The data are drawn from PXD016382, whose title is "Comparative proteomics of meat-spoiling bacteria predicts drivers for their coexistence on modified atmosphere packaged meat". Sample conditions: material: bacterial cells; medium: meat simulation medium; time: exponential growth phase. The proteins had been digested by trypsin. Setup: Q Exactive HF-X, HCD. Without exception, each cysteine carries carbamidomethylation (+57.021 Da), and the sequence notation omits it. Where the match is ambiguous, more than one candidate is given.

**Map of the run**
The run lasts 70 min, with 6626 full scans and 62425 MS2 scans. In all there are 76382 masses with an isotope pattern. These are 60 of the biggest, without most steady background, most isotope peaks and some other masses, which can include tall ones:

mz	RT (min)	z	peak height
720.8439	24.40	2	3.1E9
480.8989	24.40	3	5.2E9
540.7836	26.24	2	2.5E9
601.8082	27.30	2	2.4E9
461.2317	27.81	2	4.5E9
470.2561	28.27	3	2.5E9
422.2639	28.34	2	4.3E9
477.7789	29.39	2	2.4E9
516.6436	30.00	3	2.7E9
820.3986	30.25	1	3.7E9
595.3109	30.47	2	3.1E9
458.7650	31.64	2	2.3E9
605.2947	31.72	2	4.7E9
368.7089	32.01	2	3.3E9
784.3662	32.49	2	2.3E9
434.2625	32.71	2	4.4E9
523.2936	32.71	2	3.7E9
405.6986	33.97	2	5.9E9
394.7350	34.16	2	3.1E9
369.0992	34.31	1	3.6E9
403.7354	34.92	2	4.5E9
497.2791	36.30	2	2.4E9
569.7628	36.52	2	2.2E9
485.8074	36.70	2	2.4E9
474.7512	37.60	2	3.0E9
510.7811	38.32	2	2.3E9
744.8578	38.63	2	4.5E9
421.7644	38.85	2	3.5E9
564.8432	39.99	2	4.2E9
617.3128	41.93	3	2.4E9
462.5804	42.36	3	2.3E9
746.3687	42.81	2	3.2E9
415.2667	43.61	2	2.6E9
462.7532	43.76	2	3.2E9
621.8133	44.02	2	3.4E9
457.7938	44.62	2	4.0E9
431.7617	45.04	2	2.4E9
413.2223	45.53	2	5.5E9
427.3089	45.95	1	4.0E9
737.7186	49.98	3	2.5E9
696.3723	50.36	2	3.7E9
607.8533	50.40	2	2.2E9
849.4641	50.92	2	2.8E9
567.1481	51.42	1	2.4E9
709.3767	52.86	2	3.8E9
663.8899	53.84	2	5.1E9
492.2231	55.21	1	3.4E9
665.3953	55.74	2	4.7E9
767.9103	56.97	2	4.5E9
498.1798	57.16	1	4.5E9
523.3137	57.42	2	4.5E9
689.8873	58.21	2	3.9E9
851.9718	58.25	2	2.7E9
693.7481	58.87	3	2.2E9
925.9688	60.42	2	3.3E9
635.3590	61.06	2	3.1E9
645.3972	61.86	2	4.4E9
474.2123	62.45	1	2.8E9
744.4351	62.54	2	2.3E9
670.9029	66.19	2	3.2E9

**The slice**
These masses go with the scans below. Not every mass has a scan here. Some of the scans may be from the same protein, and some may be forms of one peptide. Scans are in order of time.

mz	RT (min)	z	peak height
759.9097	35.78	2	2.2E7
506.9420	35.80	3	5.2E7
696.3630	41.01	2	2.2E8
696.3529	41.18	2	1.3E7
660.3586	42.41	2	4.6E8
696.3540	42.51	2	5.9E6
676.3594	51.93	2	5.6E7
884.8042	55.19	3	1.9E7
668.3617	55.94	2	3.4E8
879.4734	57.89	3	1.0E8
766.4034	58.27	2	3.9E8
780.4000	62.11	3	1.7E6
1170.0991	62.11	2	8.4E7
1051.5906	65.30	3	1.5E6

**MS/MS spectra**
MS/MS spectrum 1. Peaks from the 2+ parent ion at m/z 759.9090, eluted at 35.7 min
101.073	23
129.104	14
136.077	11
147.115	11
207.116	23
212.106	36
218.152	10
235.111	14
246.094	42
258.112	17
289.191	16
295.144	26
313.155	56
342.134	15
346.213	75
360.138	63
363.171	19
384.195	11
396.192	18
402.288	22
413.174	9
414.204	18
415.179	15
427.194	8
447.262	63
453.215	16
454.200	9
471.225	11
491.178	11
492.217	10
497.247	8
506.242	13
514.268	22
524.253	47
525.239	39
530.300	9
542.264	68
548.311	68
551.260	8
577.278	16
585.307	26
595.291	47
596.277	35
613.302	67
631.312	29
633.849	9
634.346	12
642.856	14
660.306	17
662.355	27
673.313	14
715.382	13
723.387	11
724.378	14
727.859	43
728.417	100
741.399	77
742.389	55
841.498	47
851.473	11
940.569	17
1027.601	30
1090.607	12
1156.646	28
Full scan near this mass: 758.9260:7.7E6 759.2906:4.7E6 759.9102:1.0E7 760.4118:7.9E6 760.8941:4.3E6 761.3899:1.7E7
Proposed sequence: AYQESVLPNDVRK, probability 99%
Protein: Transketolase (tkt, A0AAW9JZU0)
Ions assigned:
immonium Q: 101.073
y1-H2O: 129.104
immonium Y: 136.077
y1: 147.115
a2: 207.116
b2: 235.111
b3: 363.171
y3: 402.288
b4: 492.217
y11-H2O^2+: 633.849
y11-NH3^2+: 634.346
y11^2+: 642.856
b6-H2O: 660.306
y12-H2O^2+: 715.382
y6: 728.417
y7: 841.498
y8: 940.569
y9: 1027.601
y10: 1156.646

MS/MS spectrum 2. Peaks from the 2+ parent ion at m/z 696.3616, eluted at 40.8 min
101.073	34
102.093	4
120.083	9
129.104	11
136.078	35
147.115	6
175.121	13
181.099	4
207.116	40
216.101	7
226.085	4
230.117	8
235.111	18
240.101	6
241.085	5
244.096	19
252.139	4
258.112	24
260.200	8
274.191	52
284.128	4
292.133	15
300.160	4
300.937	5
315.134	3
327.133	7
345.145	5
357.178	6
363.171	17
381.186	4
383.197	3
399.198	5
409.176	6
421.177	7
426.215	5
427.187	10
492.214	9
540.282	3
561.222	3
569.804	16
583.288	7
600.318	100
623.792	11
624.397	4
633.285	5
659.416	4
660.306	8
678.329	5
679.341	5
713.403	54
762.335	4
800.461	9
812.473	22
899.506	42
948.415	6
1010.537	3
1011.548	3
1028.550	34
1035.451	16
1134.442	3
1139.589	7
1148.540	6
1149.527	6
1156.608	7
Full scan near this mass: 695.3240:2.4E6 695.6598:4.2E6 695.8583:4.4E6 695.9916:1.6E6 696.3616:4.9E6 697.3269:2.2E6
Proposed sequence: AYQESVLPNDVR selected as M+1, probability 99%
Protein: Transketolase (tkt, A0AAW9JZU0)
Ions assigned:
immonium Q: 101.073
immonium Y: 136.078
y1: 175.121
a2: 207.116
internal QE-CO: 230.117
b2: 235.111
internal QE-H2O: 240.101
internal QE: 258.112
y2: 274.191
internal YQ: 292.133
internal PND: 327.133
internal QES: 345.145
b3: 363.171
internal YQE: 421.177
b4: 492.214
y10-H2O^2+: 569.804
y5-NH3: 583.288
y5: 600.318
b6-H2O: 660.306
y6: 713.403
y7: 812.473
y8: 899.506
y9-H2O: 1010.537
y9-H2O iso1: 1011.548
y9: 1028.550
y10-NH3: 1139.589
y10: 1156.608

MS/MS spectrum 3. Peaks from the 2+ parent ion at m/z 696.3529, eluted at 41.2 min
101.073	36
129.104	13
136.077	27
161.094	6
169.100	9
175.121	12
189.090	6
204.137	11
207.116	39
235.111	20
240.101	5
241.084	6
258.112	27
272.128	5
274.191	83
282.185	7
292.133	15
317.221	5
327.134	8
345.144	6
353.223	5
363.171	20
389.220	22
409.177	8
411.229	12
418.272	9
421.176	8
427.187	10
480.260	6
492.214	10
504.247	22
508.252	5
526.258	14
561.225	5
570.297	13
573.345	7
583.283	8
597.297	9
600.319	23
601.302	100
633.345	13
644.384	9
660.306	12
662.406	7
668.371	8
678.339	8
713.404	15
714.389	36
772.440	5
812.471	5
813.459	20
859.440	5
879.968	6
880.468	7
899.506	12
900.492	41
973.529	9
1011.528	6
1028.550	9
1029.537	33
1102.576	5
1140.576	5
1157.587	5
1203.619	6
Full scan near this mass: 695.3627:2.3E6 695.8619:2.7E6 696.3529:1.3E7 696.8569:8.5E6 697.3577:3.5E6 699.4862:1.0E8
Against scan 1, the neutral mass is about 127.11 Da lighter. Shared peaks include that scan's b2, b3 and b4. Moved by the same mass: scan 1's y6 to 601.302 (y5 here), y7 to 714.389 (y6 here), y8 to 813.459 (y7 here), y9 to 900.492 (y8 here), y10 to 1029.537 (y9 here).
Proposed sequence: AYQESVLPN(deam)DVR, probability 99%
Protein: Transketolase (tkt, A0AAW9JZU0)
Ions assigned:
immonium Q: 101.073
immonium Y: 136.077
y1: 175.121
a2: 207.116
b2: 235.111
internal QE-H2O: 240.101
internal QE: 258.112
y2: 274.191
internal YQ: 292.133
internal QES-H2O: 327.134
internal QES: 345.144
b3: 363.171
y3: 389.220
internal YQE: 421.176
internal PN(deam)DV: 427.187
b4: 492.214
y4: 504.247
y10-H2O^2+: 570.297
y5: 601.302
b6-H2O: 660.306
y6: 714.389
y7: 813.459
y8: 900.492
y9-H2O: 1011.528
y9: 1029.537
y10-NH3: 1140.576
y10: 1157.587

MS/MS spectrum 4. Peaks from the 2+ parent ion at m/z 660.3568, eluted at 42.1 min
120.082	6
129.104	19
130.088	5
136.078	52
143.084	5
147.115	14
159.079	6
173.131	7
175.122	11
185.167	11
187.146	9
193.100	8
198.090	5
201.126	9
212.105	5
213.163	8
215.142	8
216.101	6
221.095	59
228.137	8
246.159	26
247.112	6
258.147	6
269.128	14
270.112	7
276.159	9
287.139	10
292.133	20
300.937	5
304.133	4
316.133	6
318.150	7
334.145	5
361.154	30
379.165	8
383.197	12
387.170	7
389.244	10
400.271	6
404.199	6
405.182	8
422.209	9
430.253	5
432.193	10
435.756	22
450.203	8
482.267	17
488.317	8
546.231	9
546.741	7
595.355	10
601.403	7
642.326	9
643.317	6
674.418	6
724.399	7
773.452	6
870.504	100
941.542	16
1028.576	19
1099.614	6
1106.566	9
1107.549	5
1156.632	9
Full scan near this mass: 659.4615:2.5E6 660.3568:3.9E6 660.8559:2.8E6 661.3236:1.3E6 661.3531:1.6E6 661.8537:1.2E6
Proposed sequence: YGASAPGDIVIEK, probability 99%
Protein: Transketolase (tkt, A0AAW9JZU0)
Ions assigned:
y1-H2O: 129.104
y1-NH3: 130.088
immonium Y: 136.078
y1: 147.115
internal AS: 159.079
internal IV-CO: 185.167
a2: 193.100
internal GAS-H2O: 198.090
internal IV: 213.163
internal GAS: 216.101
b2: 221.095
y2-H2O: 258.147
internal PGD: 270.112
y2: 276.159
internal GASA: 287.139
b3: 292.133
b4-H2O: 361.154
b4: 379.165
internal PGDI: 383.197
y3: 389.244
a5: 422.209
b5-H2O: 432.193
y8^2+: 435.756
b5: 450.203
internal PGDIV: 482.267
y4: 488.317
internal PGDIVI: 595.355
y5: 601.403
y7: 773.452
y8: 870.504
y9: 941.542
y10: 1028.576
y11: 1099.614
y12: 1156.632

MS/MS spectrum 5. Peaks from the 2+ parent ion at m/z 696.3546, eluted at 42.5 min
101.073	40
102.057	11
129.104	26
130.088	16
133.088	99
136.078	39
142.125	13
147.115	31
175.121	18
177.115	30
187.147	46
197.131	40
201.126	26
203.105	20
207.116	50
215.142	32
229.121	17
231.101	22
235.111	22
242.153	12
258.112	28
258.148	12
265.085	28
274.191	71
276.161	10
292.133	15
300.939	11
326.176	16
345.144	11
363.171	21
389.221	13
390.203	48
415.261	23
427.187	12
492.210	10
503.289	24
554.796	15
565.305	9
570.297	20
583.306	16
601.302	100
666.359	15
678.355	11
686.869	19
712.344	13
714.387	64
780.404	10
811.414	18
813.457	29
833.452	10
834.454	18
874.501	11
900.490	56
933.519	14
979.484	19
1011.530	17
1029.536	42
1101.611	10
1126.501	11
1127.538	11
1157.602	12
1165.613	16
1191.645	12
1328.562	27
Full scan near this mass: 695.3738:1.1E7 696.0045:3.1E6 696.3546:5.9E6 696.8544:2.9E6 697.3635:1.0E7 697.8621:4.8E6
The same precursor as scan 3. Recurring here: that scan's y2, y3, y5, y6, y7, y8, y9 and y10.
Proposed sequence: AYQESVLPN(deam)DVR, probability 98%
Protein: Transketolase (tkt, A0AAW9JZU0)
Ions assigned:
immonium Q: 101.073
immonium E: 102.057
immonium Y: 136.078
y1: 175.121
a2: 207.116
b2: 235.111
y2: 274.191
internal LPN(deam): 326.176
internal QES: 345.144
b3: 363.171
y3: 389.221
internal PN(deam)DV: 427.187
b4: 492.210
y10-H2O^2+: 570.297
y5: 601.302
y6: 714.387
y7: 813.457
y8: 900.490
y9-H2O: 1011.530
y9: 1029.536
y10: 1157.602

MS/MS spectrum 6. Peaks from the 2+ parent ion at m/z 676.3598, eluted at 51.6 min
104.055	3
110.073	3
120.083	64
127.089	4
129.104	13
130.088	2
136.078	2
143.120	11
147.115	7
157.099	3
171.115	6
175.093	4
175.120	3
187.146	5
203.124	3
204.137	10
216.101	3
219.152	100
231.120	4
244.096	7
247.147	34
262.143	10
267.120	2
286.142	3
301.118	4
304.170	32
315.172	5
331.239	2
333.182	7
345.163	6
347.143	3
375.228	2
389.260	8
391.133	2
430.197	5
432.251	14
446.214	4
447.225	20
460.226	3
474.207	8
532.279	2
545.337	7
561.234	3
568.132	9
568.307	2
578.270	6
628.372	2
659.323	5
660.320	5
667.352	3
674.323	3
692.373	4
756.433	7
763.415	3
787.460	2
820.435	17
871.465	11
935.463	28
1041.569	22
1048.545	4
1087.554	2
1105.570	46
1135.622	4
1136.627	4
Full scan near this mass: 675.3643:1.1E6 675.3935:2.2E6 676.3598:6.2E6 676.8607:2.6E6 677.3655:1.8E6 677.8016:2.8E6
Proposed sequence: FVGLDGAM(ox)IGIDK, probability 99%
Protein: Transketolase (tkt, A0AAW9JZU0)
Ions assigned:
immonium M: 104.055
immonium F: 120.083
y1-H2O: 129.104
y1-NH3: 130.088
internal GL-CO: 143.120
y1: 147.115
internal VG: 157.099
internal GL: 171.115
a2: 219.152
internal DGA: 244.096
b2: 247.147
y2: 262.143
internal GLD: 286.142
b3: 304.170
y3: 375.228
internal DGAM(ox): 391.133
y4: 432.251
b5: 532.279
y5: 545.337
y6-CH4SO: 628.372
parent-H2O^2+: 667.352
y6: 692.373
y8-CH4SO: 756.433
y7: 763.415
y8: 820.435
y9-CH4SO: 871.465
y9: 935.463
y11-CH4SO: 1041.569
y10: 1048.545
y11-H2O: 1087.554
y11: 1105.570

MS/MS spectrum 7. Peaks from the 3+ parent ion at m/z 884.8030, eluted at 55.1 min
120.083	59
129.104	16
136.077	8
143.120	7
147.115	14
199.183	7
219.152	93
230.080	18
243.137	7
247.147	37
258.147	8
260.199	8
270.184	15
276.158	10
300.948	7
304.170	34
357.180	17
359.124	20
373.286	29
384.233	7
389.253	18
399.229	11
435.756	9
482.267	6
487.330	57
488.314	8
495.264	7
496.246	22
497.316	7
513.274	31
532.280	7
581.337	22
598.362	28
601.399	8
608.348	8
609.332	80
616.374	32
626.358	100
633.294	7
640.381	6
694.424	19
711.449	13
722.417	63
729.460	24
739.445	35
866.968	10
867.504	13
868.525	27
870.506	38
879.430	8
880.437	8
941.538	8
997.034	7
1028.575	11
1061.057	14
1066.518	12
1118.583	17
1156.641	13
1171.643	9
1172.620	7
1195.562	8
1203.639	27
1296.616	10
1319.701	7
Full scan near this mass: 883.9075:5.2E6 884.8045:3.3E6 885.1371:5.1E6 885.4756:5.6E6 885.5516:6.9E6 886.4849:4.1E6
Relative to scan 6, this peptide measures about 1300.68 Da heavier. The peaks in common include that scan's b2, b3, b5 and y1.
Proposed sequence: FVGLDGAM(ox)IGIDKYGASAPGDIVIEK, probability 99%
Protein: Transketolase (tkt, A0AAW9JZU0)
Ions assigned:
immonium F: 120.083
y1-H2O: 129.104
immonium Y: 136.077
y1: 147.115
a2: 219.152
b2: 247.147
y2-H2O: 258.147
internal VGL: 270.184
y2: 276.158
b3: 304.170
internal LDGA: 357.180
internal IGID: 399.229
y8^2+: 435.756
internal PGDIV: 482.267
y4: 488.314
b5: 532.280
y5: 601.399
y17^2+: 866.968
y8: 870.506
y9: 941.538
y19^2+: 997.034
y10: 1028.575
y21^2+: 1061.057
y22^2+: 1118.583
y12: 1156.641
y24^2+: 1203.639
y13: 1319.701

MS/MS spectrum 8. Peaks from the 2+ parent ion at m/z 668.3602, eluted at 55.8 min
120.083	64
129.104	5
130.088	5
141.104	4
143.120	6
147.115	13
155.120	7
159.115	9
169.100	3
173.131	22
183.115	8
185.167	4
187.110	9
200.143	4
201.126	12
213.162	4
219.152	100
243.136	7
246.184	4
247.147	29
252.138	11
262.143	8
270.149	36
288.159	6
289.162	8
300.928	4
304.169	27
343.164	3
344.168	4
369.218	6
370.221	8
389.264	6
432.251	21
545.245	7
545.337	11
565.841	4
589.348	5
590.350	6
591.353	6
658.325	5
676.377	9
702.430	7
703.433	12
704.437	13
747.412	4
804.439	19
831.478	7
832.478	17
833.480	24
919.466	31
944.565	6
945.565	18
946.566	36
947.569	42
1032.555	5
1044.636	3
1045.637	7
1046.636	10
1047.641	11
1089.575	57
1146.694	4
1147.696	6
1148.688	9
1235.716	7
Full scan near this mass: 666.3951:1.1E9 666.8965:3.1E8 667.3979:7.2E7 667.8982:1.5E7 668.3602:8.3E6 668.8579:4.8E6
Relative to scan 6, the neutral mass is about 16.00 Da lighter. Recurring here: that scan's b2, b3, y1, y2, y4 and y5. Moved by the same mass: scan 6's y6 to 676.377, y7 to 747.412, y8 to 804.439, y9 to 919.466, y10 to 1032.555.
Proposed sequence: FVGLDGAMIGIDK, probability 99%
Protein: Transketolase (tkt, A0AAW9JZU0)
Ions assigned:
immonium F: 120.083
y1-H2O: 129.104
y1-NH3: 130.088
y1: 147.115
a2: 219.152
b2: 247.147
y2: 262.143
b3: 304.169
internal GLDG: 343.164
y4: 432.251
y5: 545.337
y6: 676.377
y7: 747.412
y8: 804.439
y9: 919.466
y10: 1032.555
y11: 1089.575

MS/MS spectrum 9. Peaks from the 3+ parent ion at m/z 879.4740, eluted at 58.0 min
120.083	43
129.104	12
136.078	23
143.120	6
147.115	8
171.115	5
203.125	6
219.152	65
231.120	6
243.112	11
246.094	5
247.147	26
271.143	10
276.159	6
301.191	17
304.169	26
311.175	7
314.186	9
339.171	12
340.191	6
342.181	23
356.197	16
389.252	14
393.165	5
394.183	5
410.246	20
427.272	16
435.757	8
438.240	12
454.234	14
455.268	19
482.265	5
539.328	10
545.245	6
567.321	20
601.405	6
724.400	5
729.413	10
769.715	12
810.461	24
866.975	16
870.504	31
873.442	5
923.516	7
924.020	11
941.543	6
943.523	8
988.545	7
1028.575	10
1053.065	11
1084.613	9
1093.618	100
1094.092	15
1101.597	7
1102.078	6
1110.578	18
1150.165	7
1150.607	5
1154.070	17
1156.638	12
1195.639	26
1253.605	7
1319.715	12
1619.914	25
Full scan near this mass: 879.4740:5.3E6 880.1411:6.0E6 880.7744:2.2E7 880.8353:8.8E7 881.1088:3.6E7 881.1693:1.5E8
Against scan 7, the neutral mass is about 15.99 Da lighter. The peaks in common include scan 7's y2, y5, y8, y8^2+, y9, y10, y12 and y17^2+. Shifted by that mass, divided by the ion's charge: scan 7's y21^2+ to 1053.065, y22^2+ to 1110.578, y24^2+ to 1195.639.
Proposed sequence: FVGLDGAMIGIDKYGASAPGDIVIEK, probability 99%
Protein: Transketolase (tkt, A0AAW9JZU0)
Ions assigned:
immonium F: 120.083
y1-H2O: 129.104
immonium Y: 136.078
y1: 147.115
a2: 219.152
b2: 247.147
y2: 276.159
b3: 304.169
y8^2+: 435.757
internal PGDIV: 482.265
y5: 601.405
y14^2+: 724.400
y17^2+: 866.975
y8: 870.504
y18^2+: 923.516
y18^2+ iso1: 924.020
y9: 941.543
y10: 1028.575
y21^2+: 1053.065
y22^2+: 1110.578
y12: 1156.638
y24^2+: 1195.639

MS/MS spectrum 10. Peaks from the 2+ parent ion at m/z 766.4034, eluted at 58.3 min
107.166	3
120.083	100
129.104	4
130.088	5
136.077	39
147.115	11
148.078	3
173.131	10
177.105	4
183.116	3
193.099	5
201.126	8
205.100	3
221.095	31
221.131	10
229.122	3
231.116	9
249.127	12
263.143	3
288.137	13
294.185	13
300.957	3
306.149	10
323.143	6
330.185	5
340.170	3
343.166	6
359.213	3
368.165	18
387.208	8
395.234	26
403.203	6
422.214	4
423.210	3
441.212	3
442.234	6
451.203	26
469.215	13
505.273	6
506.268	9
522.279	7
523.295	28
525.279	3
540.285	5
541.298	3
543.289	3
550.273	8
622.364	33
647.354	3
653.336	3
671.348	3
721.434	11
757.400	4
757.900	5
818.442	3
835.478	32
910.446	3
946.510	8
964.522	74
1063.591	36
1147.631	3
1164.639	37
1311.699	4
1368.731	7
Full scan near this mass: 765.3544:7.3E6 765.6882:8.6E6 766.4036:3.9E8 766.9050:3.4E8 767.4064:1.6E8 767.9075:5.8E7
Proposed sequence: YGFTVENVVQTFK, probability 99%
Protein: Transketolase (tkt, A0AAW9JZU0)
Ions assigned:
immonium F: 120.083
y1-H2O: 129.104
y1-NH3: 130.088
immonium Y: 136.077
y1: 147.115
internal TV-CO: 173.131
internal GF-CO: 177.105
internal TV-H2O: 183.116
a2: 193.099
internal TV: 201.126
internal GF: 205.100
b2: 221.095
internal FT-CO: 221.131
internal VE: 229.122
internal FT-H2O: 231.116
internal FT: 249.127
internal GFT-H2O: 288.137
y2: 294.185
internal GFT: 306.149
a3: 340.170
internal VEN: 343.166
b3: 368.165
y3: 395.234
internal VENV: 442.234
b4-H2O: 451.203
b4: 469.215
y4-NH3: 506.268
y4: 523.295
b5-H2O: 550.273
y5: 622.364
y11-H2O^2+: 647.354
y6: 721.434
parent-H2O^2+: 757.400
parent-H2O^2+ iso1: 757.900
y7: 835.478
b8: 910.446
y8-H2O: 946.510
y8: 964.522
y9: 1063.591
y10: 1164.639
y11: 1311.699
y12: 1368.731

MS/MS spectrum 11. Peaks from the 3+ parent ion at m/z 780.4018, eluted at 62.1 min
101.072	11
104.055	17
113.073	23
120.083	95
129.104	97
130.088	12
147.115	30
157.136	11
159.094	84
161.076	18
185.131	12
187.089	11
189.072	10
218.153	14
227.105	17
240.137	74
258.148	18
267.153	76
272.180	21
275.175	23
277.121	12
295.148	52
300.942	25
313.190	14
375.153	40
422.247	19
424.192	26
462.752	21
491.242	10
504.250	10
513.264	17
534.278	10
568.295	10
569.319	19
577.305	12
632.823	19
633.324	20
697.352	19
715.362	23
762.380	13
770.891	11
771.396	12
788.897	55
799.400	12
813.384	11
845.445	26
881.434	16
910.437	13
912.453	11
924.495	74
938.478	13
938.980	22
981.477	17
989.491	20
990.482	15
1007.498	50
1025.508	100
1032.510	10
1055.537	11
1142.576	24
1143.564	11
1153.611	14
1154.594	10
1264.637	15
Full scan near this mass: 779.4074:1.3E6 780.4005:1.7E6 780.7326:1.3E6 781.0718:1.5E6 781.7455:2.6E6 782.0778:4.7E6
Proposed sequence: ALQAEGQDVSVVSMPSFDLFAK, probability 90%
Protein: Transketolase (tkt, A0AAW9JZU0)
Ions assigned:
immonium Q: 101.072
immonium M: 104.055
immonium F: 120.083
y1-H2O: 129.104
y1-NH3: 130.088
y1: 147.115
a2: 157.136
b2: 185.131
y2: 218.153
b3: 313.190
y8^2+: 462.752
b8: 813.384
b9: 912.453
y8: 924.495
b10-H2O: 981.477
y9: 1055.537
y10: 1142.576

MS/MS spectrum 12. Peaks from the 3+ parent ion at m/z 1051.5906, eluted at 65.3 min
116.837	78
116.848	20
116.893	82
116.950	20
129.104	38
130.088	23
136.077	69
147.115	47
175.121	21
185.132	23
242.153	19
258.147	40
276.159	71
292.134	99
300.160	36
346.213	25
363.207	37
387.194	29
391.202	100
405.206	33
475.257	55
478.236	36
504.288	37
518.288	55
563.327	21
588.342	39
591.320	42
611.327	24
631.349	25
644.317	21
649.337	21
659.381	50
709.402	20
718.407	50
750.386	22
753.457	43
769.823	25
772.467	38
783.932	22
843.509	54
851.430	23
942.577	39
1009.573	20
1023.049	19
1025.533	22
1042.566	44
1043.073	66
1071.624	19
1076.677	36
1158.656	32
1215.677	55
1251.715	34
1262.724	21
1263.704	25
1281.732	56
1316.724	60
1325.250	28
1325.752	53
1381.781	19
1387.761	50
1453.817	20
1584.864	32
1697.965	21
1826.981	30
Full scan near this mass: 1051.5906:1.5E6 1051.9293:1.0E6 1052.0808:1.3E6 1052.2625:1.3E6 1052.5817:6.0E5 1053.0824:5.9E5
Proposed sequence: GAYVISPQAGEKPAGILIATGSEVALAIEAQK, probability 99%
Protein: Transketolase (tkt, A0AAW9JZU0)
Ions assigned:
y1-H2O: 129.104
y1-NH3: 130.088
immonium Y: 136.077
y1: 147.115
internal IA: 185.132
y2-NH3: 258.147
b3: 292.134
internal EVA: 300.160
y3: 346.213
a4: 363.207
internal SEVA: 387.194
b4: 391.202
y4: 475.257
b5: 504.288
a6: 563.327
y5: 588.342
b6: 591.320
internal PQAGEK: 611.327
y6: 659.381
y7: 772.467
y8: 843.509
y9: 942.577
y10: 1071.624
y11: 1158.656
y12: 1215.677
y26^2+: 1281.732
y13: 1316.724
y27^2+: 1325.250
y27^2+ iso1: 1325.752
y28^2+: 1381.781
y14: 1387.761
Probably mixed in: IGALANVVRDEITTMLEEK, charge 2, m/z 1051.58; its peaks: b3 242.153, y2 276.159, y3 405.206, y4 518.288, y6 750.386, y7 851.430, b14 1453.817, b15 1584.864

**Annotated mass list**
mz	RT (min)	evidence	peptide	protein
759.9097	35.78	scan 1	AYQESVLPNDVRK	tkt
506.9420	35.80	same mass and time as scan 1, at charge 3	AYQESVLPNDVRK	tkt
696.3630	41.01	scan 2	AYQESVLPNDVR selected as M+1	tkt
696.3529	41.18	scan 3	AYQESVLPN(deam)DVR	tkt
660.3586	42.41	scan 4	YGASAPGDIVIEK	tkt
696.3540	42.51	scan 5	AYQESVLPN(deam)DVR	tkt
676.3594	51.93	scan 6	FVGLDGAM(ox)IGIDK	tkt
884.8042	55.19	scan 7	FVGLDGAM(ox)IGIDKYGASAPGDIVIEK	tkt
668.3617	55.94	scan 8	FVGLDGAMIGIDK	tkt
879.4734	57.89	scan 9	FVGLDGAMIGIDKYGASAPGDIVIEK	tkt
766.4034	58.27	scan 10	YGFTVENVVQTFK	tkt
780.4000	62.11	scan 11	ALQAEGQDVSVVSMPSFDLFAK	tkt
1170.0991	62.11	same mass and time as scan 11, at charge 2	ALQAEGQDVSVVSMPSFDLFAK	tkt
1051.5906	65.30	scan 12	GAYVISPQAGEKPAGILIATGSEVALAIEAQK	tkt

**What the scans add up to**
- Scans 1, 2, 3, 4, 5, 6, 7, 8, 9, 10, 11 and 12: 8 peptides of Transketolase (tkt, A0AAW9JZU0). These scans cover residues 539-592, 596-608 and 623-661 of its 663 residues.